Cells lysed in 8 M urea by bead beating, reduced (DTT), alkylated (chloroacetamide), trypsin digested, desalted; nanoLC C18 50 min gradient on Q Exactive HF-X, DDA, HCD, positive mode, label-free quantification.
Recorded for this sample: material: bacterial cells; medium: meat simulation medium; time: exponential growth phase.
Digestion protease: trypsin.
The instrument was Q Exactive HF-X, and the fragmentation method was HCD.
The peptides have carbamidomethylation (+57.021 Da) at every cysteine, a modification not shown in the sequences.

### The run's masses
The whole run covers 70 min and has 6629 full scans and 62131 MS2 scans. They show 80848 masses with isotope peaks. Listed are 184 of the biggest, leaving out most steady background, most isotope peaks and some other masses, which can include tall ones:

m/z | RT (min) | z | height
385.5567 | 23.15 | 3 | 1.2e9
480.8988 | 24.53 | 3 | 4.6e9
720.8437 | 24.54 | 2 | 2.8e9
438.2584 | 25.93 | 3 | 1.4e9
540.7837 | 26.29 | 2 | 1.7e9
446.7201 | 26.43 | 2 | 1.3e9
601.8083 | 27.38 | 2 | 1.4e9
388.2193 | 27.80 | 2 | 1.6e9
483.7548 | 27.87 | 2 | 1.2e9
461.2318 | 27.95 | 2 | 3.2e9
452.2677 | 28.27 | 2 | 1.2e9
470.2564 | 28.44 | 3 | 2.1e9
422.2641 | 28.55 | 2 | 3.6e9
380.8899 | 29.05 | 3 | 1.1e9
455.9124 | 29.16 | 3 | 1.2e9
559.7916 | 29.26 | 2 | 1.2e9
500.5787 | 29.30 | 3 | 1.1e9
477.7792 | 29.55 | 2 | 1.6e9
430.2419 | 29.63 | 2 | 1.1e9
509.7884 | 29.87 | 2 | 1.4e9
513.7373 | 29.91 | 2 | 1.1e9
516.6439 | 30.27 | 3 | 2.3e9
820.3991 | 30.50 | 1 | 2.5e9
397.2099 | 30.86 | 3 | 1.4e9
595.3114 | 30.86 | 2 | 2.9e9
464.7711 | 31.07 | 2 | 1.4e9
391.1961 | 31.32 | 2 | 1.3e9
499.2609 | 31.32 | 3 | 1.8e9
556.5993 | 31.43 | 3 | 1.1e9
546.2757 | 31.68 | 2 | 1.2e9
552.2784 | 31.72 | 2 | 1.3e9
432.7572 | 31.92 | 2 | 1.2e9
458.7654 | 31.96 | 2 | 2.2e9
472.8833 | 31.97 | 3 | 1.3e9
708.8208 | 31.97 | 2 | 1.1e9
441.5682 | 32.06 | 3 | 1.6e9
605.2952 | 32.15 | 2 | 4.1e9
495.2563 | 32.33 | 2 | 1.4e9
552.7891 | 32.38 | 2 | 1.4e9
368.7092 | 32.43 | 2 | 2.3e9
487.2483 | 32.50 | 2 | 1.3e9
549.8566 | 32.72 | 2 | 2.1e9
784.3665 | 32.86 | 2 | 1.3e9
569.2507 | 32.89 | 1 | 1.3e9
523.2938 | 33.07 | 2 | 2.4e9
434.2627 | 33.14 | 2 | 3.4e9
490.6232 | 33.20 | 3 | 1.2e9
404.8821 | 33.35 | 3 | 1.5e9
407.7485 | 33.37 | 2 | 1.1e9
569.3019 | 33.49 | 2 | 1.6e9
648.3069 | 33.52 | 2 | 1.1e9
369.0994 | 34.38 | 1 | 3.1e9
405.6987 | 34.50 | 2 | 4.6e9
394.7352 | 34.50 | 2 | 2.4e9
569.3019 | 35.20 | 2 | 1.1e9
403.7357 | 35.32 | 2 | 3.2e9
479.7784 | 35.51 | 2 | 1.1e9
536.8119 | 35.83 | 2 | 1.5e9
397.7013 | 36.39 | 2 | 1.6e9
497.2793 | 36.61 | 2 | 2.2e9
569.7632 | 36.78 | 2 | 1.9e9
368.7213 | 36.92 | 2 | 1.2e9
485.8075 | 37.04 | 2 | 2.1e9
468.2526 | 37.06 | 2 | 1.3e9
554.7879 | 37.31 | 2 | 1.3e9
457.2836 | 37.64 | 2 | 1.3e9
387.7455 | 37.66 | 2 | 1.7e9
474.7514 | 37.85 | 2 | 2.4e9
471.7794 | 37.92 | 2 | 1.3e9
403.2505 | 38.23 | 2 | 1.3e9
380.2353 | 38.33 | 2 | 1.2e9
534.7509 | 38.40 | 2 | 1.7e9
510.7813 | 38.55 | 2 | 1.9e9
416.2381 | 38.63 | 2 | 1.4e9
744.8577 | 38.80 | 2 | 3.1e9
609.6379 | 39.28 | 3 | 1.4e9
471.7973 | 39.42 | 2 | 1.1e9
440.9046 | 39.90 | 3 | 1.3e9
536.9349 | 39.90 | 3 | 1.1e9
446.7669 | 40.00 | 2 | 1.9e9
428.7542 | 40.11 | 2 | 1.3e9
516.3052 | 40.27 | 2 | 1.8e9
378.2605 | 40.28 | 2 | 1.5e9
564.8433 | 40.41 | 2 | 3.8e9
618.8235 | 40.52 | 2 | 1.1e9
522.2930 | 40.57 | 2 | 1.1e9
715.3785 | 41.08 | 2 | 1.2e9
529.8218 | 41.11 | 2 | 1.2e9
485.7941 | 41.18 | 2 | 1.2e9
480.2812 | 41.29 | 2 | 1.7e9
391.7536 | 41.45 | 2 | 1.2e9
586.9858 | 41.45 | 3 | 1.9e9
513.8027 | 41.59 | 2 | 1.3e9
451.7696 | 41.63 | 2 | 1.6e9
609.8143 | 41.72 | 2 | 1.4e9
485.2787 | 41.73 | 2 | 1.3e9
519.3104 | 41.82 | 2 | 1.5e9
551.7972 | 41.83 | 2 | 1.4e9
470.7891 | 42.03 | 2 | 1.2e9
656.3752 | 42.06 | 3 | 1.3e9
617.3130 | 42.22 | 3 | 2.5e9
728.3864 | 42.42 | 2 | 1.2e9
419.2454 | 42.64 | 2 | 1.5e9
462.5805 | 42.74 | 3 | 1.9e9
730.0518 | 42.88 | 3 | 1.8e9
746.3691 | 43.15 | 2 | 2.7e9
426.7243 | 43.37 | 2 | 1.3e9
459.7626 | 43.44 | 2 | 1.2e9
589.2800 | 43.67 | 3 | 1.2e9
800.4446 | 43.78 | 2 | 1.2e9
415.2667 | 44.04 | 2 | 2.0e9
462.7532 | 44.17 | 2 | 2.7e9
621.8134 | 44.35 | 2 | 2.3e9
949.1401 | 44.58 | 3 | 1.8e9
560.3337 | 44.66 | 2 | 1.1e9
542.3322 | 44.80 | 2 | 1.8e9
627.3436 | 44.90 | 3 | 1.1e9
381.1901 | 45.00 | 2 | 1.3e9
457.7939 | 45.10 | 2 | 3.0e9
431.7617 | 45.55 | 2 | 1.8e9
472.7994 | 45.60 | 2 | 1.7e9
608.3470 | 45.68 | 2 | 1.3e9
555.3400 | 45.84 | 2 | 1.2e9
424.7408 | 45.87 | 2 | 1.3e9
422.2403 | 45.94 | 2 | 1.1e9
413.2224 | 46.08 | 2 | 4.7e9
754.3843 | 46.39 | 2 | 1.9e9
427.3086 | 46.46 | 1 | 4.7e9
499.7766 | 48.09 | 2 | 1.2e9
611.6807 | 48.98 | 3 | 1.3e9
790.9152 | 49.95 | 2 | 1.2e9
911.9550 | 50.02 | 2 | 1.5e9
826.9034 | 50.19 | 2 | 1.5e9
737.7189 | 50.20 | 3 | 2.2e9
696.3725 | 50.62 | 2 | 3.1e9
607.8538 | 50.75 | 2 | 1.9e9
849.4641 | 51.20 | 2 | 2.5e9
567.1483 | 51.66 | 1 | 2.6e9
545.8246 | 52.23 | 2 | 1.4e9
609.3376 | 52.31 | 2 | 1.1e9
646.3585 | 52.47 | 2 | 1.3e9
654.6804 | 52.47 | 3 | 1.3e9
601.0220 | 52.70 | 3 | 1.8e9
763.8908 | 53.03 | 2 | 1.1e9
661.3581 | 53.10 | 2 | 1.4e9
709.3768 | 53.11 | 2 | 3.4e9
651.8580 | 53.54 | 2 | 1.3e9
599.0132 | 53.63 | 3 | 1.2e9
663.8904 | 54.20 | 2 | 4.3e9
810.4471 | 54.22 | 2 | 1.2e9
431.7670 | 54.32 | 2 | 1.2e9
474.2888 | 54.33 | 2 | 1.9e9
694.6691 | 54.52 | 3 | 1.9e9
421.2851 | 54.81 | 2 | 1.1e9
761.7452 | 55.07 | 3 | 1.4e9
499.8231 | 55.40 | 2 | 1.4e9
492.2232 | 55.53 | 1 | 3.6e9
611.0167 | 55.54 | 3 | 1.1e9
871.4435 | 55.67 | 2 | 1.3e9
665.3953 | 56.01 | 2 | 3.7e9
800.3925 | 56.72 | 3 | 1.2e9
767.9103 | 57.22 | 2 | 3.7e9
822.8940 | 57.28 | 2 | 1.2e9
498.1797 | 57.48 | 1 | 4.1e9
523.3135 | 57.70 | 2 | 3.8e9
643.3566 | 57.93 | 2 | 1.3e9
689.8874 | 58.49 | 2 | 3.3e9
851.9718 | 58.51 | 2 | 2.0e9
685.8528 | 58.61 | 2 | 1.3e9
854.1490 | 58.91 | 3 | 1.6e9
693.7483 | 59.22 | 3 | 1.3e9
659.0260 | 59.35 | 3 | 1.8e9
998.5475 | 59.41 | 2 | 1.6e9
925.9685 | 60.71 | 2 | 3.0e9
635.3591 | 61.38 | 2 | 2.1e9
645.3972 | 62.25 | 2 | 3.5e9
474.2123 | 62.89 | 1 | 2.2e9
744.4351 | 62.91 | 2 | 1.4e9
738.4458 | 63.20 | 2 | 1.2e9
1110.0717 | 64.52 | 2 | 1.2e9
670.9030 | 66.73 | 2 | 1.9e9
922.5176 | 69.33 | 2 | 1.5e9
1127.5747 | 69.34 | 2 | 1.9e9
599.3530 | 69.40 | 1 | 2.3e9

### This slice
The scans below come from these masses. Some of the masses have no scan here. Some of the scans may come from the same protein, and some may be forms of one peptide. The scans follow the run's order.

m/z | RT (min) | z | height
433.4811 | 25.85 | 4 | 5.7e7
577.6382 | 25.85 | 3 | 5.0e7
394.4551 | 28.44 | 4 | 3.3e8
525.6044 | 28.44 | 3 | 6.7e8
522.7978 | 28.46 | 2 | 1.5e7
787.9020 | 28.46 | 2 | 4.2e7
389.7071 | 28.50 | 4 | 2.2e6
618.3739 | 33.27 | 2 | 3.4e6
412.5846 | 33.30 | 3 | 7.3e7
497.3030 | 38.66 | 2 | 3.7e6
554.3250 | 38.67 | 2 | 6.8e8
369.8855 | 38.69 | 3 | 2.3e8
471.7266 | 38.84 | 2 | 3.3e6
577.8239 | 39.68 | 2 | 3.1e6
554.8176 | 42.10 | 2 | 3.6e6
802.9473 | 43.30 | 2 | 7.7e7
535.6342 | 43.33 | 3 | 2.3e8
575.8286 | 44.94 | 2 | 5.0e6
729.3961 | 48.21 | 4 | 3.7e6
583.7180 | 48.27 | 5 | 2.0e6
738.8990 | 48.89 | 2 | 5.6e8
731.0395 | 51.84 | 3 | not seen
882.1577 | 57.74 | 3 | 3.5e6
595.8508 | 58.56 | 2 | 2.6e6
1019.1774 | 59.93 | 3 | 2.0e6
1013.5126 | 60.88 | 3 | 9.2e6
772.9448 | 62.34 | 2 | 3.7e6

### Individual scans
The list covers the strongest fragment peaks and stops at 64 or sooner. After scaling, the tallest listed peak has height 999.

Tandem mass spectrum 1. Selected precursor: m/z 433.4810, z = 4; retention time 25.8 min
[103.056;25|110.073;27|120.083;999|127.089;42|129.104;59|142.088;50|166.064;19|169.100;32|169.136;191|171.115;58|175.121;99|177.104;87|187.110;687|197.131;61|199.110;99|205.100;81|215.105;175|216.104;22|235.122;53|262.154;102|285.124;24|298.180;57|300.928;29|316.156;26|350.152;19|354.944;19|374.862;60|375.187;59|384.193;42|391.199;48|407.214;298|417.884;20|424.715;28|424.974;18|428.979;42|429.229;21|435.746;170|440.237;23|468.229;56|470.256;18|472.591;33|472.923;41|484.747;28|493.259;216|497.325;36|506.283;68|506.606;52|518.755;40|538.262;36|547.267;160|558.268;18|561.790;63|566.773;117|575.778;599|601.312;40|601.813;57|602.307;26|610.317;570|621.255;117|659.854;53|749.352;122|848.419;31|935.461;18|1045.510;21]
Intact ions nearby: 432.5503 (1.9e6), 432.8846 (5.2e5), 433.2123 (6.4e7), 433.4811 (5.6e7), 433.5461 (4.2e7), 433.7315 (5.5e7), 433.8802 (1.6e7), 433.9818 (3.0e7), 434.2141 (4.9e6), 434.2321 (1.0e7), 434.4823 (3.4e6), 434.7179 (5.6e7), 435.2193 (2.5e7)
Ion assignments:
- y(1)+, 175.121
- y(4)+, 497.325
- y(7)++, 435.746
- y(8)++, 493.259
- y(9)++, 561.790
- y(9)+++, 374.862
- y(10)++, 610.317
- y(10)+++, 407.214
- y(11)++, 659.854
- y(11)+++, 440.237
- y(12)+++, 472.591
- b(2)+, 215.105
- b(3)+, 316.156
- y(8)-NH3++, 484.747
- a(2)+, 187.110
- parent-H2O++++, 428.979
- int VTP, 298.180
- int PHN(+0.98), 350.152
- imm(H), 110.073
- parent-H2O++++ isotope, 429.229
- y(12)+++ isotope, 472.923
Sequence: DVTPVPHN(+0.98)GCRPPKR (99%)
Protein: Small ribosomal subunit protein uS11 (rpsK, A0AAW9K0P6)

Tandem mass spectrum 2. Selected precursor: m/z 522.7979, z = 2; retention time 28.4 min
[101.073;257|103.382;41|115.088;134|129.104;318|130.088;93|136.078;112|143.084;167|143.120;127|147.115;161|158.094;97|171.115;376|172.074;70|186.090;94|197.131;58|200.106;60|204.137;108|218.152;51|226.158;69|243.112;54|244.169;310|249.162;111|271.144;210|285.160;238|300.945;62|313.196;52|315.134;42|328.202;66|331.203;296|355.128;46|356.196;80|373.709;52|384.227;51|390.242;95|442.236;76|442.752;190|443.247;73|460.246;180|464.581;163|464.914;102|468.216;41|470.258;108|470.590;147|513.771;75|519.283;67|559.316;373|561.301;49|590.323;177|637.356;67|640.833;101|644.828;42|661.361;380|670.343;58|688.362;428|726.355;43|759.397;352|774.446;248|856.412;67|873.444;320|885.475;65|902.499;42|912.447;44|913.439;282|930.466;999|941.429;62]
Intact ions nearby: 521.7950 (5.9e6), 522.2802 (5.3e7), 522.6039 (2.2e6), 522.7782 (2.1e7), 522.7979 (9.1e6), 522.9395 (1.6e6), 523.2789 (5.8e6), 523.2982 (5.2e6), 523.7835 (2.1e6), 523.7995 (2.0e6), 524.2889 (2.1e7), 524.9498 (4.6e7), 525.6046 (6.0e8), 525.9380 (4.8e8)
Ion assignments:
- y(1)+, 147.115
- y(2)+, 218.152
- y(4)+, 390.242
- y(5)+, 519.283
- y(6)+, 590.323
- y(7)+, 661.361
- y(8)+, 774.446
- y(9)+, 902.499
- b(2)+, 143.084
- b(3)+, 271.144
- b(4)+, 384.227
- y(1)-H2O+, 129.104
- y(1)-NH3+, 130.088
- y(9)-NH3+, 885.475
- y(9)-H2O++, 442.752
- y(9)-NH3++, 443.247
- a(2)+, 115.088
- imm(Q), 101.073
Sequence: AAQLAAETAAK (99%)
Protein: Small ribosomal subunit protein uS11 (rpsK, A0AAW9K0P6)

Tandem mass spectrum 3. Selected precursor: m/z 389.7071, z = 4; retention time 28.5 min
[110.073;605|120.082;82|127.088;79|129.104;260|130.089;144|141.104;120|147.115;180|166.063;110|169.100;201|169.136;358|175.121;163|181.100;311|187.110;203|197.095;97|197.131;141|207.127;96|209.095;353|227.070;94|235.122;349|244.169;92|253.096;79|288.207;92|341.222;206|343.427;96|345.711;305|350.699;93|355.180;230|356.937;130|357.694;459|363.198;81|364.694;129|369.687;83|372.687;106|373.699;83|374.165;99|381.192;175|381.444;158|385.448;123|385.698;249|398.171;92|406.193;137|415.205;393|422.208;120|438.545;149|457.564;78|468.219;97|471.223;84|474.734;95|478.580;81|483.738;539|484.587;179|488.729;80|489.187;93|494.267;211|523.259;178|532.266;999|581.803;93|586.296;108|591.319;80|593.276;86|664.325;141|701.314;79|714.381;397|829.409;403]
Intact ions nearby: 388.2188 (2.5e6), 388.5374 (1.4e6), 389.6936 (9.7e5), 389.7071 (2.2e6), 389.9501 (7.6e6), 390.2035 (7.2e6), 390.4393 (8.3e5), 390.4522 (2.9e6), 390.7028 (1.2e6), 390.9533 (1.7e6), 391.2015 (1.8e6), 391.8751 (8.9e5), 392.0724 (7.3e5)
Ion assignments:
- y(1)+, 147.115
- y(2)+, 244.169
- y(3)+, 341.222
- y(6)+, 714.381
- y(6)++, 357.694
- b(2)+, 197.095
- b(5)+, 494.267
- b(6)+, 591.319
- b(7)++, 364.694
- y(1)-H2O+, 129.104
- y(1)-NH3+, 130.089
- y(8)-NH3++, 474.734
- y(9)-NH3++, 523.259
- a(2)+, 169.100
- parent-NH3++++, 385.448
- int GCR, 374.165
- int GCRP, 471.223
- imm(H), 110.073
Sequence: D(-18.01)VTPVPHNGCRPPK (65%); or DVT(-18.01)PVPHNGCRPPK (20%)
These differ only in where the modification sits.
Protein: Small ribosomal subunit protein uS11 (rpsK, A0AAW9K0P6)

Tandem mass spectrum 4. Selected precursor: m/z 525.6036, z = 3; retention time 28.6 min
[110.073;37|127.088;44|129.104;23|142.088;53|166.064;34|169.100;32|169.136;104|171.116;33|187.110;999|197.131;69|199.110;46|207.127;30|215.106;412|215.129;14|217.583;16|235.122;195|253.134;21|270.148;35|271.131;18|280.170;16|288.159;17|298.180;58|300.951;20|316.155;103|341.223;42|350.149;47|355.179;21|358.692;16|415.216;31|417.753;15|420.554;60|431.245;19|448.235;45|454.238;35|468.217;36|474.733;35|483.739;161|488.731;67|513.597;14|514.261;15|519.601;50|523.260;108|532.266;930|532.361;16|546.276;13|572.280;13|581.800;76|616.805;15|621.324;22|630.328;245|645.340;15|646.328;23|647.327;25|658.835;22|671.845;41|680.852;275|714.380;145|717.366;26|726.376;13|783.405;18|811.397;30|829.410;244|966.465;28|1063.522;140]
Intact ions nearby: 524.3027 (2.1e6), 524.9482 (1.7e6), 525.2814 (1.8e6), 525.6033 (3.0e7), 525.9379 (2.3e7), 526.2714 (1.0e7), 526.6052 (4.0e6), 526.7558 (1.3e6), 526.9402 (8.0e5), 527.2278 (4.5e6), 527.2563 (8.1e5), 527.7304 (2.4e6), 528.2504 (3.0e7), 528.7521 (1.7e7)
Against scan 1, this peptide measures about 156.11 Da lighter. The peaks in common include that scan's b(2)+ and b(3)+. Moved by the same mass, divided by the ion's charge: scan 1's y(4)+ to 341.223 (y(3)+ here), y(9)++ to 483.739 (y(8)++ here), y(10)++ to 532.266 (y(9)++ here), y(11)++ to 581.800 (y(10)++ here), y(12)+++ to 420.554 (y(11)+++ here).
Ion assignments:
- y(3)+, 341.223
- y(3)++, 171.116
- y(6)+, 714.380
- y(7)+, 829.410
- y(8)+, 966.465
- y(8)++, 483.739
- y(9)+, 1063.522
- y(9)++, 532.266
- y(10)++, 581.800
- y(11)++, 630.328
- y(11)+++, 420.554
- y(12)++, 680.852
- y(12)+++, 454.238
- b(2)+, 215.106
- b(3)+, 316.155
- y(1)-H2O+, 129.104
- y(12)-H2O++, 671.845
- a(2)+, 187.110
- a(3)+, 288.159
- parent-H2O+++, 519.601
- int PV-CO, 169.136
- int PV, 197.131
- int TP, 199.110
- int PH-CO, 207.127
- int PH, 235.122
- int VTP-H2O, 280.170
- int VTP, 298.180
- int PHN(+0.98), 350.149
- int PVPH, 431.245
- int PVPHN(+0.98), 546.276
- imm(H), 110.073
Sequence: DVTPVPHN(+0.98)GCRPPK (99%)
Protein: Small ribosomal subunit protein uS11 (rpsK, A0AAW9K0P6)

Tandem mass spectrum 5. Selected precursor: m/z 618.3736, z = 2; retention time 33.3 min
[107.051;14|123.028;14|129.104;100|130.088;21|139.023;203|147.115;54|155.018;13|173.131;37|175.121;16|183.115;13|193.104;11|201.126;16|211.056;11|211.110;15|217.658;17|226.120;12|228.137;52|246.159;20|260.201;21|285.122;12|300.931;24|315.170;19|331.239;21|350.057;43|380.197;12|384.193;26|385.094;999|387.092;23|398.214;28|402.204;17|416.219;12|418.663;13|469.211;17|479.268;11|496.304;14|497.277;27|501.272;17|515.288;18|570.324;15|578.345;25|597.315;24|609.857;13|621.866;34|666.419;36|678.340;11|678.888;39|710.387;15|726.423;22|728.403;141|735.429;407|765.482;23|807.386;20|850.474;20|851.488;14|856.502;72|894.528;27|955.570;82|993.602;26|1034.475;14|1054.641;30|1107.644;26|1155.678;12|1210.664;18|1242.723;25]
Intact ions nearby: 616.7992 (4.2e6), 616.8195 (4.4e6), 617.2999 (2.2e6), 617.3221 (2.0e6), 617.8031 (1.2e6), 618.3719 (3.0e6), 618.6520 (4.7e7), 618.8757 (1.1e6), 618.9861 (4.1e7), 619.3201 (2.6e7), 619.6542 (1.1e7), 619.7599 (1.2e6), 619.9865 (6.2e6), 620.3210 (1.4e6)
Ion assignments:
- y(1)+, 175.121
- y(4)+, 496.304
- y(6)+, 666.419
- y(7)+, 765.482
- y(8)+, 894.528
- y(9)+, 993.602
- y(10)+, 1107.644
- b(5)+, 570.324
- b(2)-NH3+, 226.120
- parent-NH3++, 609.857
Sequence: KNVEVGIAHIR (90%)
Protein: Small ribosomal subunit protein uS11 (rpsK, A0AAW9K0P6)

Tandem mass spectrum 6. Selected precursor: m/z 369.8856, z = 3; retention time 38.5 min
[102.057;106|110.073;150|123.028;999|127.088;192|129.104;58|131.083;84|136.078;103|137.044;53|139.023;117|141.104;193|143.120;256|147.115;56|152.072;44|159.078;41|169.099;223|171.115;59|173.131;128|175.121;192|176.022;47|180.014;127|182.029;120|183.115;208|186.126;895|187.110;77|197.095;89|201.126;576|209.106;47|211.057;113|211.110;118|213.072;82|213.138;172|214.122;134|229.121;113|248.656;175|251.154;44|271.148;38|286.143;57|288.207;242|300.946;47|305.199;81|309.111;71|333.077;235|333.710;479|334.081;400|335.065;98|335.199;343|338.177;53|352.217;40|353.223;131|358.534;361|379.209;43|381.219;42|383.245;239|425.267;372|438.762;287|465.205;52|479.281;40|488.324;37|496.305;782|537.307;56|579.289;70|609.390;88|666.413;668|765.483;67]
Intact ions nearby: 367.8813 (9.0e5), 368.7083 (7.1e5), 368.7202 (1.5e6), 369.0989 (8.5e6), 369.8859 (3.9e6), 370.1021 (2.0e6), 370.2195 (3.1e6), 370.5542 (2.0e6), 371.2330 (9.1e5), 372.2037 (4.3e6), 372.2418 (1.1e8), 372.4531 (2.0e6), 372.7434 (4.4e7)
Against scan 5, this peptide measures about 128.10 Da lighter. The peaks in common include that scan's y(1)+, y(4)+, y(6)+ and y(7)+.
Ion assignments:
- y(1)+, 175.121
- y(2)+, 288.207
- y(3)+, 425.267
- y(3)++, 213.138
- y(4)+, 496.305
- y(4)++, 248.656
- y(5)+, 609.390
- y(5)++, 305.199
- y(6)+, 666.413
- y(6)++, 333.710
- y(7)+, 765.483
- y(7)++, 383.245
- b(2)+, 214.122
- y(4)-NH3+, 479.281
- y(8)-H2O++, 438.762
- b(2)-NH3+, 197.095
- a(2)+, 186.126
- int GI-CO, 143.120
- int GI, 171.115
- int VE-CO, 201.126
- int AH, 209.106
- int VE-H2O, 211.110
- int VE, 229.121
- int HI, 251.154
- int EVG, 286.143
- imm(E), 102.057
- imm(H), 110.073
Sequence: NVEVGIAHIR (99%)
Protein: Small ribosomal subunit protein uS11 (rpsK, A0AAW9K0P6)

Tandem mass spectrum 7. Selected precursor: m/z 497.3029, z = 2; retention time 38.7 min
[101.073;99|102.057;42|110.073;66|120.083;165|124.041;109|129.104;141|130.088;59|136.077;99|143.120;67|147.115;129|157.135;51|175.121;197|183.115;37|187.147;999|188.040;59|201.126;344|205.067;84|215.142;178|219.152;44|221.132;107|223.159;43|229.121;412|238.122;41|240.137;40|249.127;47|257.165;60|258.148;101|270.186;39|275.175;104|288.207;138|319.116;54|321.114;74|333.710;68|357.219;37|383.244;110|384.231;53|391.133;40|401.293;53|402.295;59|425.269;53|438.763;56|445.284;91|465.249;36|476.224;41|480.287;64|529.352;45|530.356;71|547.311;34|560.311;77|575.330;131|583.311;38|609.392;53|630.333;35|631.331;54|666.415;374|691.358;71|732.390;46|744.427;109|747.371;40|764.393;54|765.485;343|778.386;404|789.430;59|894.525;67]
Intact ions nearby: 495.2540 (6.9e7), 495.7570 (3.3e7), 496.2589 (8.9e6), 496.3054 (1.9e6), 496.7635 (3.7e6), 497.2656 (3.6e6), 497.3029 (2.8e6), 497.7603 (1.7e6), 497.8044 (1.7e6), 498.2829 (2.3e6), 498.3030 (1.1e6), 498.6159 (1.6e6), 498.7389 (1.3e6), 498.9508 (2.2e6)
Against scan 6, the neutral mass is about 114.04 Da lighter. The two peak together, so the shorter may have broken off the longer in the ion source. Recurring here: scan 6's y(1)+, y(2)+, y(3)+, y(5)+, y(6)+, y(6)++, y(7)+ and y(7)++.
Ion assignments:
- y(1)+, 175.121
- y(2)+, 288.207
- y(3)+, 425.269
- y(5)+, 609.392
- y(6)+, 666.415
- y(6)++, 333.710
- y(7)+, 765.485
- y(7)++, 383.244
- y(8)+, 894.525
- b(2)+, 229.121
- y(8)-H2O++, 438.763
- b(5)-H2O+, 480.287
- a(2)+, 201.126
- int VGI, 270.186
- imm(E), 102.057
- imm(H), 110.073
Sequence: VEVGIAHIR (99%)
Protein: Small ribosomal subunit protein uS11 (rpsK, A0AAW9K0P6)

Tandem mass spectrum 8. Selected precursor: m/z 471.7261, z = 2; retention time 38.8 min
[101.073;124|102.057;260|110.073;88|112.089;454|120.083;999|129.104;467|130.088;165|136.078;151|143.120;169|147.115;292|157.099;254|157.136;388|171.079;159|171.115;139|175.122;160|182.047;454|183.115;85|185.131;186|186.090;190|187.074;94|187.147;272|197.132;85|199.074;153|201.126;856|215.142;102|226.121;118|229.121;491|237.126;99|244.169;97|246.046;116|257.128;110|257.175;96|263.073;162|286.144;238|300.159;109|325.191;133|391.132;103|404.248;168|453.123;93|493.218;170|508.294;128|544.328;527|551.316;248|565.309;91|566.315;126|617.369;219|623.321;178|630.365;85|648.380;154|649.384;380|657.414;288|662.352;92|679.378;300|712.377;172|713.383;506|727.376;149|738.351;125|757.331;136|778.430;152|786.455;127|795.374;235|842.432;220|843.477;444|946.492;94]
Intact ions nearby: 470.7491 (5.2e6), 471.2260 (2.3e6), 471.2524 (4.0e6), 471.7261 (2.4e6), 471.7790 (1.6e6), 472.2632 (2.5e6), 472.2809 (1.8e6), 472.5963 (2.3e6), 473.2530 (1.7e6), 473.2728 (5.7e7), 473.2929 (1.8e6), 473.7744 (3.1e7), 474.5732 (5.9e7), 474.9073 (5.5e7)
Ion assignments:
- y(1)+, 175.122
- y(4)+, 508.294
- y(5)+, 623.321
- y(6)+, 738.351
- y(7)+, 795.374
- imm(R-NH3), 112.089
- imm(F), 120.083
- imm(Y), 136.078
Sequence: FGDDGLYR (90%)
Protein: Alpha-glucosidase (RAK27_08045, A0AAW9K5S9)
Probable second peptide in the scan: VGELAANIR [z=2] - b(2)+ 157.099, b(3)+ 286.144, y(5)+ 544.328, y(6)+ 657.414, y(7)+ 786.455, y(8)+ 843.477

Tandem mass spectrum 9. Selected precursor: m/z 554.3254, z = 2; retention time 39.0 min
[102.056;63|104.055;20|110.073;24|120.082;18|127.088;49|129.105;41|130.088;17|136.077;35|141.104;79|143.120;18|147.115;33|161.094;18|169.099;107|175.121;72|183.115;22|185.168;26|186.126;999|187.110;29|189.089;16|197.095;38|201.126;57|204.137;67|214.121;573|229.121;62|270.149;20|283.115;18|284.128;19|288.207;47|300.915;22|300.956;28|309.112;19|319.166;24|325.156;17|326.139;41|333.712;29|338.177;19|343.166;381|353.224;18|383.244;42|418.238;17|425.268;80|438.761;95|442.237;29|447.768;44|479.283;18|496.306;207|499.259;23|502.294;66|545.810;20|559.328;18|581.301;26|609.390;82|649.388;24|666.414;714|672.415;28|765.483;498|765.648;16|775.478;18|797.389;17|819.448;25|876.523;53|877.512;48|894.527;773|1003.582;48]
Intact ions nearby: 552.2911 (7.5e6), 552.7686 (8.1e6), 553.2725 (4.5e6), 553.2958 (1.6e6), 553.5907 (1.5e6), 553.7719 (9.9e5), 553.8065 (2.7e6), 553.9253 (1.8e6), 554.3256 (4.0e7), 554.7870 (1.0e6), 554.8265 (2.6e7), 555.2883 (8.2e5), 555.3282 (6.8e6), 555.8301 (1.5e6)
The same neutral mass as scan 6, at another charge and at about the same time. Recurring here: that scan's y(2)+, y(3)+, y(4)+, y(5)+, y(6)+, y(6)++, y(7)+ and y(7)++.
Ion assignments:
- y(1)+, 175.121
- y(2)+, 288.207
- y(3)+, 425.268
- y(4)+, 496.306
- y(5)+, 609.390
- y(6)+, 666.414
- y(6)++, 333.712
- y(7)+, 765.483
- y(7)++, 383.244
- y(8)+, 894.527
- y(8)++, 447.768
- b(2)+, 214.121
- b(3)+, 343.166
- b(4)+, 442.237
- b(5)+, 499.259
- y(4)-NH3+, 479.283
- y(6)-NH3+, 649.388
- y(8)-H2O+, 876.523
- y(8)-H2O++, 438.761
- b(2)-NH3+, 197.095
- b(3)-H2O+, 325.156
- b(3)-NH3+, 326.139
- a(2)+, 186.126
- parent-NH3++, 545.810
- int VE-CO, 201.126
- int VE, 229.121
- imm(E), 102.056
- imm(H), 110.073
Sequence: NVEVGIAHIR (99%)
Protein: Small ribosomal subunit protein uS11 (rpsK, A0AAW9K0P6)

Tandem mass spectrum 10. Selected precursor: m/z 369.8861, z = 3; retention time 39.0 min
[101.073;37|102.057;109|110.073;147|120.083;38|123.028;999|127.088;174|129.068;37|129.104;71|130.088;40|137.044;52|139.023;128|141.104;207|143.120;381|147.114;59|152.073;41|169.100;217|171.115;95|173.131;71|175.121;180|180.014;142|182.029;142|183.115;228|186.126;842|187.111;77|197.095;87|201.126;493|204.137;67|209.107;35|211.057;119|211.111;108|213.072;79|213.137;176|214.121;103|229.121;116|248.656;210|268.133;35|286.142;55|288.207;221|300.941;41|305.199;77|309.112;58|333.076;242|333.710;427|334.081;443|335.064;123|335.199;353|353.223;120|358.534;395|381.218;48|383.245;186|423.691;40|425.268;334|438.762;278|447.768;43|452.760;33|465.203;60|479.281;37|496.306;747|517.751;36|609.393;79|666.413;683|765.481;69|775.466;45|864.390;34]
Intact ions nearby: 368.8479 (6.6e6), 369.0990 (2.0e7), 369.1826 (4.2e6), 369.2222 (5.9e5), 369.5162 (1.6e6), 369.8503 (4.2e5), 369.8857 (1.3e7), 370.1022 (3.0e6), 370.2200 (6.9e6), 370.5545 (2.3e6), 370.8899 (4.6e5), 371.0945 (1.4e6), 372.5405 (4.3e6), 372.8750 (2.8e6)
Same neutral mass as scan 9, at another charge and at about the same time. Recurring here: scan 9's y(3)+, y(4)+, y(5)+, y(6)+, y(6)++, y(7)+, y(7)++ and y(8)++.
Ion assignments:
- y(1)+, 175.121
- y(2)+, 288.207
- y(3)+, 425.268
- y(3)++, 213.137
- y(4)+, 496.306
- y(4)++, 248.656
- y(5)+, 609.393
- y(5)++, 305.199
- y(6)+, 666.413
- y(6)++, 333.710
- y(7)+, 765.481
- y(7)++, 383.245
- y(8)++, 447.768
- b(2)+, 214.121
- y(4)-NH3+, 479.281
- y(8)-H2O++, 438.762
- b(2)-NH3+, 197.095
- a(2)+, 186.126
- int GI-CO, 143.120
- int GI, 171.115
- int VE-CO, 201.126
- int AH, 209.107
- int VE-H2O, 211.111
- int VE, 229.121
- int EVG-H2O, 268.133
- int EVG, 286.142
- imm(E), 102.057
- imm(H), 110.073
Sequence: NVEVGIAHIR (99%)
Protein: Small ribosomal subunit protein uS11 (rpsK, A0AAW9K0P6)

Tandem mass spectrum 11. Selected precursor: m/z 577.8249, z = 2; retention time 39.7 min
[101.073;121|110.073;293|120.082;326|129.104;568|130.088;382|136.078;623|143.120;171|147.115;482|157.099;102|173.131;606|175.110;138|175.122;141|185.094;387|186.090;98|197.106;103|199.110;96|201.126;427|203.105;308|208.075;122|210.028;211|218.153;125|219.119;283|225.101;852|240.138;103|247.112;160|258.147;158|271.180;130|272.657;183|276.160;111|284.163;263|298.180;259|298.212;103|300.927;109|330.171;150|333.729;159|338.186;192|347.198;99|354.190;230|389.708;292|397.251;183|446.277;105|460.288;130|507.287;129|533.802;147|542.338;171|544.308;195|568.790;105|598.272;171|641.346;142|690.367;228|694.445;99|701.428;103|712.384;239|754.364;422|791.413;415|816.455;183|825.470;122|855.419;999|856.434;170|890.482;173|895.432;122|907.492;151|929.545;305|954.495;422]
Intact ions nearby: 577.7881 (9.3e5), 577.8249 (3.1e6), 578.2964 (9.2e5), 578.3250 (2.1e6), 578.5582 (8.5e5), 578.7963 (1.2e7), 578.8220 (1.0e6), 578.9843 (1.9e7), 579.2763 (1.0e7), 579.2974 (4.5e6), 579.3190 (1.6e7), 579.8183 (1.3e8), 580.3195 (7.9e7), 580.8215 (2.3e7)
Ion assignments:
- y(1)+, 147.115
- y(2)+, 276.160
- y(3)+, 347.198
- y(4)+, 460.288
- y(7)+, 701.428
- y(8)+, 816.455
- y(9)+, 929.545
- y(10)++, 533.802
- b(2)+, 225.101
- b(3)+, 338.186
- y(1)-H2O+, 129.104
- y(1)-NH3+, 130.088
- y(2)-H2O+, 258.147
- y(3)-NH3+, 330.171
- a(2)+, 197.106
- imm(H), 110.073
Sequence: SHLDGLALAEK at M+1 (99%)
Protein: Amidase (RAK27_03620, A0AAW9K5X1)

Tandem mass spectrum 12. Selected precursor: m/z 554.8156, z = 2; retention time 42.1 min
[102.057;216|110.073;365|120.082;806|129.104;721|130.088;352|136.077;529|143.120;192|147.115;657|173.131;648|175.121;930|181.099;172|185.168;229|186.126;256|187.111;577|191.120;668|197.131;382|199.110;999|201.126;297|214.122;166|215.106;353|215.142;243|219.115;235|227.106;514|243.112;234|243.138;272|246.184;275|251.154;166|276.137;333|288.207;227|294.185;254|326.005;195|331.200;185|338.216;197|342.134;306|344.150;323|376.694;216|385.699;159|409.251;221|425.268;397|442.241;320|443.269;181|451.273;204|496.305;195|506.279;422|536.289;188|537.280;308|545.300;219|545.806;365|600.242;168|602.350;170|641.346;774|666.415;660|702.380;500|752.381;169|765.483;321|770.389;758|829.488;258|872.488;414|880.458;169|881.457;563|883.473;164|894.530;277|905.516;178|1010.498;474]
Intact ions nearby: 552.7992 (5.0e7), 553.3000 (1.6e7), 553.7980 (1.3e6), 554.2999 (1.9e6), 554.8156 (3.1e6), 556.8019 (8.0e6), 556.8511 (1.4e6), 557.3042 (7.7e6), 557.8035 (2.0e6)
Against scan 10, this peptide measures about 0.98 Da heavier. Recurring here: scan 10's y(1)+, y(2)+, y(3)+, y(4)+, y(6)+ and y(7)+. Shifted by that mass: that scan's b(2)+ to 215.106.
Ion assignments:
- y(1)+, 175.121
- y(2)+, 288.207
- y(3)+, 425.268
- y(4)+, 496.305
- y(6)+, 666.415
- y(7)+, 765.483
- y(8)+, 894.530
- b(2)+, 215.106
- b(3)+, 344.150
- a(2)+, 187.111
- parent-H2O++, 545.806
- imm(E), 102.057
- imm(H), 110.073
Sequence: N(+0.98)VEVGIAHIR (95%)
Protein: Small ribosomal subunit protein uS11 (rpsK, A0AAW9K0P6)

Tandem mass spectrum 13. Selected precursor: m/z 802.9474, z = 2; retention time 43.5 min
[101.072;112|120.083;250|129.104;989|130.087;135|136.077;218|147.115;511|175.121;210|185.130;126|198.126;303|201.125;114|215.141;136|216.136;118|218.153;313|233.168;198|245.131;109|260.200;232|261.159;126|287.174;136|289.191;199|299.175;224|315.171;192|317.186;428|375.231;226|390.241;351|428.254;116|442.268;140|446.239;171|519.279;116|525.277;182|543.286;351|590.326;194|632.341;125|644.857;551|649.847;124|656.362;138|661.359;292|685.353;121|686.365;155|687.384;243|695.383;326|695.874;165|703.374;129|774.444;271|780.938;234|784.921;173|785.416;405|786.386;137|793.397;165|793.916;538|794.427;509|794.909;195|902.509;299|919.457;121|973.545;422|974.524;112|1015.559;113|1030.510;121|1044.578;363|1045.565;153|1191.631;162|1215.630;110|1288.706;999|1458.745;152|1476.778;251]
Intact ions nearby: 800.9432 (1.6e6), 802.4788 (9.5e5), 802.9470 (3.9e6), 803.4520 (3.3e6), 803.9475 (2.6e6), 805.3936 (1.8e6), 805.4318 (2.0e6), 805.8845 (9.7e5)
Relative to scan 2, this peptide measures about 560.30 Da heavier. The peaks in common include that scan's y(1)+, y(2)+, y(4)+, y(5)+, y(6)+, y(7)+, y(8)+ and y(9)+. Shifted by that mass: scan 2's b(2)+ to 703.374 (b(7)+ here).
Ion assignments:
- y(1)+, 147.115
- y(2)+, 218.153
- y(3)+, 289.191
- y(4)+, 390.241
- y(5)+, 519.279
- y(6)+, 590.326
- y(7)+, 661.359
- y(8)+, 774.444
- y(9)+, 902.509
- y(10)+, 973.545
- y(11)+, 1044.578
- y(12)+, 1191.631
- y(13)+, 1288.706
- y(13)++, 644.857
- y(14)++, 695.383
- y(15)+, 1476.778
- b(2)+, 216.136
- b(3)+, 317.186
- b(6)+, 632.341
- b(7)+, 703.374
- b(10)+, 1015.559
- b(12)+, 1215.630
- b(15)+, 1458.745
- y(1)-H2O+, 129.104
- y(1)-NH3+, 130.087
- y(2)-NH3+, 201.125
- y(14)-H2O++, 686.365
- b(2)-H2O+, 198.126
- b(3)-H2O+, 299.175
- b(5)-H2O+, 543.286
- b(13)-H2O++, 649.847
- b(14)-H2O++, 685.353
- parent-NH3++, 794.427
- int LA, 185.130
- int PF, 245.131
- imm(Q), 101.072
- imm(F), 120.083
Sequence: KSTPFAAQLAAETAAK (99%)
Protein: Small ribosomal subunit protein uS11 (rpsK, A0AAW9K0P6)

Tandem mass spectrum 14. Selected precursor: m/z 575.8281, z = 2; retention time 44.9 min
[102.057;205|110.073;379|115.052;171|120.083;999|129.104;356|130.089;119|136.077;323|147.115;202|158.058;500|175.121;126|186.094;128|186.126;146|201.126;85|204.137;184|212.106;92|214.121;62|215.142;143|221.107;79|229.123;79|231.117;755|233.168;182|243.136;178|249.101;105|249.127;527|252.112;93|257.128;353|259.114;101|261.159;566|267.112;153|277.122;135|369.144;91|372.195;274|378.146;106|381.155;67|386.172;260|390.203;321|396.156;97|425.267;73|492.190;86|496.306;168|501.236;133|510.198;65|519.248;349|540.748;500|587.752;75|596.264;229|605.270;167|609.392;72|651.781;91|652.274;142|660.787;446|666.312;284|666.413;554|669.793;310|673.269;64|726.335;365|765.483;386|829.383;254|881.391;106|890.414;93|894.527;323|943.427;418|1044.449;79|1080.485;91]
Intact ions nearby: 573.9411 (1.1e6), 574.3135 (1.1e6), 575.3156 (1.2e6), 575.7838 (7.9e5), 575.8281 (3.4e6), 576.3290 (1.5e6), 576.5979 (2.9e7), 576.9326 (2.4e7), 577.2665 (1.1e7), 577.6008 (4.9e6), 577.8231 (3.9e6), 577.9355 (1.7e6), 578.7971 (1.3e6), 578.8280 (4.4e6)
Against scan 10, the neutral mass is about 43.01 Da heavier. Shared peaks include scan 10's y(1)+, y(3)+, y(4)+, y(5)+, y(6)+ and y(7)+. Moved by the same mass: that scan's b(2)+ to 257.128.
Ion assignments:
- y(1)+, 175.121
- y(3)+, 425.267
- y(4)+, 496.306
- y(5)+, 609.392
- y(6)+, 666.413
- y(7)+, 765.483
- y(8)+, 894.527
- b(1)+, 158.058
- b(2)+, 257.128
- b(3)+, 386.172
- b(3)-NH3+, 369.144
- imm(E), 102.057
- imm(H), 110.073
Sequence: (+43.01)-NVEVGIAHIR (80%)
Protein: Small ribosomal subunit protein uS11 (rpsK, A0AAW9K0P6), if the peptide is right

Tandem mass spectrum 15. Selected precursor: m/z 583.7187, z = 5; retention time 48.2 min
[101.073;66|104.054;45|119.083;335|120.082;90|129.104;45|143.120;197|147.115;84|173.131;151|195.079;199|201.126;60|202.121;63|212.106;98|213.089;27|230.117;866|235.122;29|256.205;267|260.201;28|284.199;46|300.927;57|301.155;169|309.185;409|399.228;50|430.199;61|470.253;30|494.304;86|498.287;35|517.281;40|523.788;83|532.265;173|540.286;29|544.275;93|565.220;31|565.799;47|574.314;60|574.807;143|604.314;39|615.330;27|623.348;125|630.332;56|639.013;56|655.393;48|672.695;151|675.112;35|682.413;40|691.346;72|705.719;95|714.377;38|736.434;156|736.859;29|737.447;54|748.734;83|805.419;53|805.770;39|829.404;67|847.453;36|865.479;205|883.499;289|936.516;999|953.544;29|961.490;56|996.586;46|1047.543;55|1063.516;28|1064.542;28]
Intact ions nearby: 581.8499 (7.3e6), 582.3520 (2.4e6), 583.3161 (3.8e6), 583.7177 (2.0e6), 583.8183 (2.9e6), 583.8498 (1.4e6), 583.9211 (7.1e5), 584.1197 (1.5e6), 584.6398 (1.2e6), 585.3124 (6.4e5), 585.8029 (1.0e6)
Against scan 4, this peptide measures about 1339.77 Da heavier. Recurring here: that scan's y(6)+, y(7)+, y(9)+, y(9)++ and y(11)++.
Ion assignments:
- y(1)+, 147.115
- y(6)+, 714.377
- y(7)+, 829.404
- y(9)+, 1063.516
- y(9)++, 532.265
- y(11)++, 630.332
- y(16)+++, 615.330
- y(17)+++, 639.013
- y(18)+++, 672.695
- y(19)+++, 705.719
- y(20)+++, 748.734
- b(2)+, 201.126
- y(1)-H2O+, 129.104
- b(6)-H2O+, 540.286
- a(2)+, 173.131
- imm(Q), 101.073
Sequence: SLQATGLEVTAIRDVTPVPHN(+0.98)GCRPPK (90%)
Protein: Small ribosomal subunit protein uS11 (rpsK, A0AAW9K0P6)

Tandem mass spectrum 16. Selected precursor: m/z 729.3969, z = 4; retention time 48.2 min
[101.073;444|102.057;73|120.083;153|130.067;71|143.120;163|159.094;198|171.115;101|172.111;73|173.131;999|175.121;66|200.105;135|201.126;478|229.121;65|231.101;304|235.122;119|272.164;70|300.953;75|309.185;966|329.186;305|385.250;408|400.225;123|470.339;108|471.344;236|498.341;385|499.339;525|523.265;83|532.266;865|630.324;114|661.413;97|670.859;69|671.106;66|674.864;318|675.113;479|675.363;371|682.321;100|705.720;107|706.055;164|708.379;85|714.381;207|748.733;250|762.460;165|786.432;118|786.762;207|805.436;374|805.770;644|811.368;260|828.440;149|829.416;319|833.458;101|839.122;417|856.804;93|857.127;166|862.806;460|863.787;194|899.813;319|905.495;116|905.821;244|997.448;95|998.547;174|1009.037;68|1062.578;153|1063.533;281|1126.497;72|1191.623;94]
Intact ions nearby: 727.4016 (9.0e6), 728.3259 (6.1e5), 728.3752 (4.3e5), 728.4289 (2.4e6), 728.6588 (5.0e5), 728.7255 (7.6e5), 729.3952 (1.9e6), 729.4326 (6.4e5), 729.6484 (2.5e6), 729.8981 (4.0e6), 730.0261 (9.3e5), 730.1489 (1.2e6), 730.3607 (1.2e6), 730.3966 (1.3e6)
The same neutral mass as scan 15, at another charge and at about the same time. The peaks in common include that scan's b(2)+, y(6)+, y(7)+, y(9)+, y(9)++, y(11)++, y(19)+++ and y(20)+++.
Ion assignments:
- y(3)++, 171.115
- y(6)+, 714.381
- y(7)+, 829.416
- y(9)+, 1063.533
- y(9)++, 532.266
- y(11)++, 630.324
- y(19)+++, 705.720
- y(20)+++, 748.733
- y(21)+++, 786.432
- y(22)+++, 805.436
- y(23)+++, 839.122
- y(24)+++, 862.806
- b(2)+, 201.126
- b(3)+, 329.186
- b(4)+, 400.225
- a(2)+, 173.131
- int TGL, 272.164
- int VTAI, 385.250
- imm(Q), 101.073
- imm(E), 102.057
- y(19)+++ isotope, 706.055
- y(21)+++ isotope, 786.762
- y(22)+++ isotope, 805.770
Sequence: SLQATGLEVTAIRDVTPVPHN(+0.98)GCRPPK (85%)
Protein: Small ribosomal subunit protein uS11 (rpsK, A0AAW9K0P6)

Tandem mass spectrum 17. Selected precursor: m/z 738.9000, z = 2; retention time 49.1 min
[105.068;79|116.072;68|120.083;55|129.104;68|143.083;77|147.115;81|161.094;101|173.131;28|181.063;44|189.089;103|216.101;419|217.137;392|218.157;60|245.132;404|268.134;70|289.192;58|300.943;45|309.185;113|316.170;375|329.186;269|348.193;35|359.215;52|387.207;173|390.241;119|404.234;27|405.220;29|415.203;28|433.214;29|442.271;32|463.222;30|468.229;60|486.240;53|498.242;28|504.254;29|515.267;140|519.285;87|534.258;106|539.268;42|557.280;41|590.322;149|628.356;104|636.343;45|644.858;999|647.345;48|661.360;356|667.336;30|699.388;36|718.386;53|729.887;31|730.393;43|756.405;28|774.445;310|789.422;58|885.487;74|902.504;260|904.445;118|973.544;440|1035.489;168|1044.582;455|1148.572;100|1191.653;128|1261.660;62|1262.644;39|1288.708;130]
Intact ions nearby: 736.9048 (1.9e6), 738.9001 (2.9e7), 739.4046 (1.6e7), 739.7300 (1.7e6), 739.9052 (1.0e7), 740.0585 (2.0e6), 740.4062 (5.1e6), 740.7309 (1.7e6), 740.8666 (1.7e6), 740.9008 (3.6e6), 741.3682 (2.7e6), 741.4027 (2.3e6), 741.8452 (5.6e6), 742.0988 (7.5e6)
Against scan 13, this peptide measures about 128.09 Da lighter. The peaks in common include scan 13's y(7)+, y(8)+, y(9)+, y(10)+, y(11)+, y(12)+, y(13)+ and y(13)++. Shifted by that mass: scan 13's b(3)+ to 189.089 (b(2)+ here), b(6)+ to 504.254 (b(5)+ here).
Ion assignments:
- y(1)+, 147.115
- y(3)+, 289.192
- y(4)+, 390.241
- y(5)+, 519.285
- y(6)+, 590.322
- y(7)+, 661.360
- y(8)+, 774.445
- y(9)+, 902.504
- y(10)+, 973.544
- y(11)+, 1044.582
- y(12)+, 1191.653
- y(13)+, 1288.708
- y(13)++, 644.858
- b(2)+, 189.089
- b(4)+, 433.214
- b(5)+, 504.254
- y(1)-H2O+, 129.104
- y(9)-NH3+, 885.487
- y(13)-NH3++, 636.343
- b(3)-H2O+, 268.134
- b(4)-H2O+, 415.203
- b(5)-H2O+, 486.240
- b(6)-H2O+, 557.280
- a(2)+, 161.094
- a(4)+, 405.220
- parent-H2O++, 729.887
- int AA, 143.083
- int PF-CO, 217.137
- int PF, 245.132
- int PFA, 316.170
- int PFAA, 387.207
- int PFAAQ, 515.267
- int PFAAQL, 628.356
- imm(F), 120.083
- parent-H2O++ isotope, 730.393
Sequence: STPFAAQLAAETAAK (99%)
Protein: Small ribosomal subunit protein uS11 (rpsK, A0AAW9K0P6)
Probable second peptide in the scan: SQLLMDAAIADNSK [z=2] - b(2)+ 216.101, b(3)+ 329.186, y(3)+ 348.193, b(4)+ 442.271, y(4)+ 463.222, y(5)+ 534.258, y(6)+ 647.345, y(7)+ 718.386, y(8)+ 789.422, y(9)+ 904.445, y(10)+ 1035.489, y(11)+ 1148.572, y(12)+ 1261.660

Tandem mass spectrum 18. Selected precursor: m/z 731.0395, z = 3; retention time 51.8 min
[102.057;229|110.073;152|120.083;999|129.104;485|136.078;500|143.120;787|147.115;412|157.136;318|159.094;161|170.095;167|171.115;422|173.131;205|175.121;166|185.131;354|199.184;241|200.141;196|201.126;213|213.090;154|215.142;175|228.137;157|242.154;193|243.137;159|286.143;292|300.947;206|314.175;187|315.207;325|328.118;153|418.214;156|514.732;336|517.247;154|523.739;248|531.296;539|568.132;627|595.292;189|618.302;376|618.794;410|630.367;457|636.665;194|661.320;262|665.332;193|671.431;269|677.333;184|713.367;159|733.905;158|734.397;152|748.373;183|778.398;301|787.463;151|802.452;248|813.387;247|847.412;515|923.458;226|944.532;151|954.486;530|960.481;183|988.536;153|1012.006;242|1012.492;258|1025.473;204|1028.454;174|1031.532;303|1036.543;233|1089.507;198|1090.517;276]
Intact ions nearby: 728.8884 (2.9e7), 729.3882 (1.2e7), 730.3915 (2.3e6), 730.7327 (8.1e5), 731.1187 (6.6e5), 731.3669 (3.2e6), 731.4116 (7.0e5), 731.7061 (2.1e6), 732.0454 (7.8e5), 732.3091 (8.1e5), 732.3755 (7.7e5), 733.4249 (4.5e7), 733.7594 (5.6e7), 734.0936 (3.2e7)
Ion assignments:
- y(1)+, 147.115
- y(6)+, 661.320
- y(7)+, 847.412
- y(8)+, 960.481
- y(9)+, 1031.532
- y(17)+++, 618.302
- b(6)+, 595.292
- b(10)++, 523.739
- y(1)-H2O+, 129.104
- b(10)-H2O+, 1028.454
- b(10)-H2O++, 514.732
- imm(E), 102.057
- imm(H), 110.073
- imm(Y), 136.078
- imm(W), 159.094
Sequence: HISAADYSNSLALWDQAAEK at M+1 (75%)
Protein: Amidase (RAK27_03620, A0AAW9K5X1), if the peptide is right

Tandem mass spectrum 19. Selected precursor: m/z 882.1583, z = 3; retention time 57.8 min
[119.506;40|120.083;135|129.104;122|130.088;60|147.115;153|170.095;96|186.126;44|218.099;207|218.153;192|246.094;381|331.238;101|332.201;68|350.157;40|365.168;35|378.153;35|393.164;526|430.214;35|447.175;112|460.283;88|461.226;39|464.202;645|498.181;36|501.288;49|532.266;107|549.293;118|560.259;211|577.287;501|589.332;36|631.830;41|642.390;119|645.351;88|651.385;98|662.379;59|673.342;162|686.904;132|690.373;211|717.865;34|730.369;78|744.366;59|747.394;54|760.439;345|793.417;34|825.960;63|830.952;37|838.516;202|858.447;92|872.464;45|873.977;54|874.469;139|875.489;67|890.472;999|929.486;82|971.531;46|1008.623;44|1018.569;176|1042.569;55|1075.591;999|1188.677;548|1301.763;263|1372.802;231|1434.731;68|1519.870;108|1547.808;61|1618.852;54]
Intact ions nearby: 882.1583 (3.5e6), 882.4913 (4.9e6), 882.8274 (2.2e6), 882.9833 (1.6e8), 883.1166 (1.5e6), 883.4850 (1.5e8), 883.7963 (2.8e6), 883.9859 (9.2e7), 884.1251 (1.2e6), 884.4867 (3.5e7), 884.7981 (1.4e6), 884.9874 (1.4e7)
Ion assignments:
- y(1)+, 147.115
- y(6)+, 642.390
- y(8)+, 838.516
- y(10)+, 1008.623
- y(1)-NH3+, 130.088
- y(12)-NH3++, 589.332
- b(12)-H2O++, 631.830
Sequence: VLSDLGHTDQITIGDAGLPVPEGVLK (60%)
Protein: D-ribose pyranase (rbsD, A0AAW9JQJ1), if the peptide is right

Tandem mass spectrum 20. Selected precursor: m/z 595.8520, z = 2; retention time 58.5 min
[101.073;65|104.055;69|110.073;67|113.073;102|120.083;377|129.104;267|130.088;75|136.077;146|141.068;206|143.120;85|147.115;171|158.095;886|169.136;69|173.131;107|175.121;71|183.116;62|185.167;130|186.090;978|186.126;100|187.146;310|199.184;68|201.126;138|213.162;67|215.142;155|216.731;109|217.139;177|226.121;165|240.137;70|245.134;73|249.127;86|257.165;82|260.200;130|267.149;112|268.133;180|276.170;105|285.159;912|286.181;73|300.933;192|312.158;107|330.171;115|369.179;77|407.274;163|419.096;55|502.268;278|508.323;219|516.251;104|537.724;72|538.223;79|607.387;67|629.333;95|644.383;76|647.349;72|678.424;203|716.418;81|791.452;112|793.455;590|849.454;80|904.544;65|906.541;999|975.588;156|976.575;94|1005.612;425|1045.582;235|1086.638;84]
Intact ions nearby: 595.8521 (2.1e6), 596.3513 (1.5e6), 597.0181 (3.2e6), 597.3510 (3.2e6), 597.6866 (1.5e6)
Ion assignments:
- y(1)+, 147.115
- y(2)+, 260.200
- y(3)+, 407.274
- y(4)+, 508.323
- y(5)+, 607.387
- y(6)+, 678.424
- y(7)+, 793.455
- y(8)+, 906.541
- y(9)+, 1005.612
- b(2)+, 186.090
- b(3)+, 285.159
- y(1)-H2O+, 129.104
- y(1)-NH3+, 130.088
- b(3)-H2O+, 267.149
- b(3)-NH3+, 268.133
- a(2)+, 158.095
- a(3)+, 257.165
- int VT-CO, 173.131
- int VT-H2O, 183.116
- int VL-CO, 185.167
- int VT, 201.126
- int VL, 213.162
- int TF, 249.127
- imm(F), 120.083
Sequence: NAVLDAVTFLK (99%)
Protein: Amidase (RAK27_03620, A0AAW9K5X1)

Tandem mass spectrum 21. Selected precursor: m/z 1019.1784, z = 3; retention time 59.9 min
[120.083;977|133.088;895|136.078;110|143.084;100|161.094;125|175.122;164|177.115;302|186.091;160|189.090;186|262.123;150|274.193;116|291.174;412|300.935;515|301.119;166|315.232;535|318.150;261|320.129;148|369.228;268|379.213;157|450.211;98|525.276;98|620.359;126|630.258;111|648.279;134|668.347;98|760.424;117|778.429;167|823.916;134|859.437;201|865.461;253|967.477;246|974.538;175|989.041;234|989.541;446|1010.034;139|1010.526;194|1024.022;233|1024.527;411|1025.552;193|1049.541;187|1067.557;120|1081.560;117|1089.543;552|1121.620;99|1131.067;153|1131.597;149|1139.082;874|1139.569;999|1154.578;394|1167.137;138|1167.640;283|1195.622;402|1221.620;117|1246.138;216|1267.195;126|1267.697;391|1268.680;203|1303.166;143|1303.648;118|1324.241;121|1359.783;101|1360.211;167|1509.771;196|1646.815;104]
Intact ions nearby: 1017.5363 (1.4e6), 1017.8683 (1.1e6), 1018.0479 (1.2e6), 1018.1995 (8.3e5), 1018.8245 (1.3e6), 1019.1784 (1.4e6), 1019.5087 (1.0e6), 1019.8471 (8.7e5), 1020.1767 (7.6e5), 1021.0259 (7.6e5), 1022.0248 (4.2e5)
Ion assignments:
- y(1)+, 175.122
- y(3)+, 379.213
- y(6)+, 620.359
- y(8)+, 778.429
- y(9)+, 865.461
- y(10)+, 1067.557
- y(11)+, 1154.578
- y(15)+, 1509.771
- y(16)+, 1646.815
- y(16)++, 823.916
- y(17)++, 859.437
- y(19)++, 967.477
- y(20)++, 1024.022
- y(21)++, 1089.543
- y(22)++, 1139.082
- y(23)++, 1195.622
- y(24)++, 1246.138
- y(25)++, 1303.166
- b(2)+, 189.090
- b(4)+, 450.211
- y(8)-H2O+, 760.424
- y(10)-H2O+, 1049.541
- y(10)-H2O++, 525.276
- b(3)-H2O+, 318.150
- b(6)-NH3+, 648.279
- a(2)+, 161.094
- imm(F), 120.083
- y(20)++ isotope, 1024.527
Sequence: STFNNTIVMITDAHGNAISW(+15.99)SSAGALGFR at M+1 (99%)
Protein: Small ribosomal subunit protein uS11 (rpsK, A0AAW9K0P6)

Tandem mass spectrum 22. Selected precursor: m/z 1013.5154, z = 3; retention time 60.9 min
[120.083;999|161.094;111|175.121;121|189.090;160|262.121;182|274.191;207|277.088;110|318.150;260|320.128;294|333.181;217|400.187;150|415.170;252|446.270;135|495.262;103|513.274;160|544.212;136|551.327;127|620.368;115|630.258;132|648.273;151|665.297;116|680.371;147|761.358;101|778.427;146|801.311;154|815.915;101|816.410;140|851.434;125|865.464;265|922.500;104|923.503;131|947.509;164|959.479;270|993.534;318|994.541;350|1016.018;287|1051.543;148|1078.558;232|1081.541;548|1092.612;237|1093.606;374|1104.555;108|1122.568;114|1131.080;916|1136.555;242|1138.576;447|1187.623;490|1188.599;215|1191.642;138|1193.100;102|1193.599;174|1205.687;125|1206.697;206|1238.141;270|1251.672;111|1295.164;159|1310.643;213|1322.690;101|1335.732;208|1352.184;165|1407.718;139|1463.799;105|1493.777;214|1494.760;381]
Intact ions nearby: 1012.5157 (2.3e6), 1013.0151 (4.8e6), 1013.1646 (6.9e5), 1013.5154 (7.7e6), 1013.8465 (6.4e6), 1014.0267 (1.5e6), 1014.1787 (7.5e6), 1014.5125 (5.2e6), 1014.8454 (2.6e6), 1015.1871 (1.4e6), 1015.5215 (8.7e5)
Ion assignments:
- y(1)+, 175.121
- y(8)+, 778.427
- y(9)+, 865.464
- y(10)+, 1051.543
- y(11)+, 1138.576
- y(12)+, 1251.672
- y(13)+, 1322.690
- y(15)+, 1493.777
- y(16)++, 815.915
- y(17)++, 851.434
- y(19)++, 959.479
- y(20)++, 1016.018
- y(21)++, 1081.541
- y(22)++, 1131.080
- y(23)++, 1187.623
- y(24)++, 1238.141
- y(25)++, 1295.164
- y(26)++, 1352.184
- b(2)+, 189.090
- b(6)+, 665.297
- y(22)-NH3++, 1122.568
- b(3)-H2O+, 318.150
- b(6)-NH3+, 648.273
- b(7)-NH3+, 761.358
- b(10)-NH3+, 1104.555
- a(2)+, 161.094
- int FN, 262.121
- imm(F), 120.083
- y(16)++ isotope, 816.410
Sequence: STFNNTIVMITDAHGNAISWSSAGALGFR (99%)
Protein: Small ribosomal subunit protein uS11 (rpsK, A0AAW9K0P6)
Probable second peptide in the scan: TASGTISSEIMEATTVIGEK [z=2] - y(3)+ 333.181, y(4)+ 446.270, y(10)+ 1078.558, y(11)+ 1191.642, y(13)+ 1407.718, y(14)+ 1494.760

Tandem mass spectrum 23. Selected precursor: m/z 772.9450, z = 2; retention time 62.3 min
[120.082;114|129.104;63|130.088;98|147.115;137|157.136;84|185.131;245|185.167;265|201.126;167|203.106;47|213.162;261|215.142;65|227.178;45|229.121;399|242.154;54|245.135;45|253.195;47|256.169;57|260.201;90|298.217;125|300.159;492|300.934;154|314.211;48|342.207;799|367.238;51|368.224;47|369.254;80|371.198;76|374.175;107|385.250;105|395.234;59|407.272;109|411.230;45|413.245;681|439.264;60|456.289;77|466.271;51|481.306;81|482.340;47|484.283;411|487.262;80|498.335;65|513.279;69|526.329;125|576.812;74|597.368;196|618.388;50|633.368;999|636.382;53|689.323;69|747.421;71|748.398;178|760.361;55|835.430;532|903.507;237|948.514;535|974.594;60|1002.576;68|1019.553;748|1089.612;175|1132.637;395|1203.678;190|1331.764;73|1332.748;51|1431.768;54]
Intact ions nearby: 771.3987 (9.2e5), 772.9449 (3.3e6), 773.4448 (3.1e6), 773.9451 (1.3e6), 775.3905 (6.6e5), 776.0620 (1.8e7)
Ion assignments:
- y(1)+, 147.115
- y(2)+, 260.201
- y(3)+, 407.272
- y(5)+, 633.368
- y(6)+, 748.398
- y(7)+, 835.430
- y(8)+, 948.514
- y(9)+, 1019.553
- y(10)+, 1132.637
- y(11)+, 1203.678
- b(2)+, 229.121
- b(3)+, 342.207
- b(4)+, 413.245
- b(5)+, 526.329
- b(6)+, 597.368
- y(1)-H2O+, 129.104
- y(1)-NH3+, 130.088
- b(4)-H2O+, 395.234
- a(2)+, 201.126
- a(3)+, 314.211
- a(4)+, 385.250
- a(5)+, 498.335
- int LA-CO, 157.136
- int LA, 185.131
- int ALA, 256.169
- int LAL, 298.217
- int DLA, 300.159
- int LALA, 369.254
- int PEF, 374.175
- int PEFI, 487.262
- imm(F), 120.082
Sequence: IDLALALSDPEFIK (99%)
Protein: D-ribose pyranase (rbsD, A0AAW9JQJ1)
Probable second peptide in the scan: IVEISVGVLMGDAIK [z=2] - b(2)+ 213.162, y(7)+ 747.421, y(9)+ 903.507, y(10)+ 1002.576, y(11)+ 1089.612

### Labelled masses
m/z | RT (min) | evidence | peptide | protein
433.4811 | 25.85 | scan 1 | DVTPVPHN(+0.98)GCRPPKR | rpsK
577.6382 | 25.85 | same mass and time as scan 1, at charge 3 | DVTPVPHN(+0.98)GCRPPKR | rpsK
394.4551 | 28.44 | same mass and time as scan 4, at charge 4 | DVTPVPHN(+0.98)GCRPPK | rpsK
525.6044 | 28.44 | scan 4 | DVTPVPHN(+0.98)GCRPPK | rpsK
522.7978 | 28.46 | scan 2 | AAQLAAETAAK | rpsK
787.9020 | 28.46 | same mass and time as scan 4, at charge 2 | DVTPVPHN(+0.98)GCRPPK | rpsK
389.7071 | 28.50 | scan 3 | D(-18.01)VTPVPHNGCRPPK (site uncertain) | rpsK
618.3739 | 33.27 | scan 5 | KNVEVGIAHIR | rpsK
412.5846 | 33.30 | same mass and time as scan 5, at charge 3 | KNVEVGIAHIR | rpsK
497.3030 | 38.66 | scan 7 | VEVGIAHIR | rpsK
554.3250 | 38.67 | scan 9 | NVEVGIAHIR | rpsK
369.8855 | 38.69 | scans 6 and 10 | NVEVGIAHIR | rpsK
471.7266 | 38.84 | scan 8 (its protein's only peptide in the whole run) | FGDDGLYR | Alpha-glucosidase (A0AAW9K5S9) (rests on one peptide)
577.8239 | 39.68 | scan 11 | SHLDGLALAEK at M+1 | Amidase (A0AAW9K5X1)
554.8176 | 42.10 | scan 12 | N(+0.98)VEVGIAHIR | rpsK
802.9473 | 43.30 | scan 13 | KSTPFAAQLAAETAAK | rpsK
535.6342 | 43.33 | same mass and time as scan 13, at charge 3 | KSTPFAAQLAAETAAK | rpsK
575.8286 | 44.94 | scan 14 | (+43.01)-NVEVGIAHIR (uncertain) | rpsK, if the peptide is right
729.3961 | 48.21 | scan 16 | SLQATGLEVTAIRDVTPVPHN(+0.98)GCRPPK | rpsK
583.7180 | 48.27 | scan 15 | SLQATGLEVTAIRDVTPVPHN(+0.98)GCRPPK | rpsK
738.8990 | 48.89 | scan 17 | STPFAAQLAAETAAK | rpsK
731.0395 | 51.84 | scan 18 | HISAADYSNSLALWDQAAEK at M+1 (uncertain) | Amidase (A0AAW9K5X1), if the peptide is right
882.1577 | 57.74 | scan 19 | VLSDLGHTDQITIGDAGLPVPEGVLK (uncertain) | rbsD, if the peptide is right
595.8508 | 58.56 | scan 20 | NAVLDAVTFLK | Amidase (A0AAW9K5X1)
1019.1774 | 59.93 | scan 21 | STFNNTIVMITDAHGNAISW(+15.99)SSAGALGFR at M+1 | rpsK
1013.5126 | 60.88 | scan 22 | STFNNTIVMITDAHGNAISWSSAGALGFR | rpsK
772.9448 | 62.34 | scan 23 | IDLALALSDPEFIK | rbsD

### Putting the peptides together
- Scans 1, 2, 3, 4, 5, 6, 7, 9, 10, 12, 13, 15, 16, 17, 21 and 22: 10 peptides of Small ribosomal subunit protein uS11 (rpsK, A0AAW9K0P6). These scans cover residues 14-53, 57-72 and 99-126 of its 129 residues. Scan 14 may belong here too.
- Scans 11 and 20: 2 peptides of Amidase (RAK27_03620, A0AAW9K5X1). These scans cover residues 2-12 and 274-284 of its 486 residues. Scan 18 may belong here too.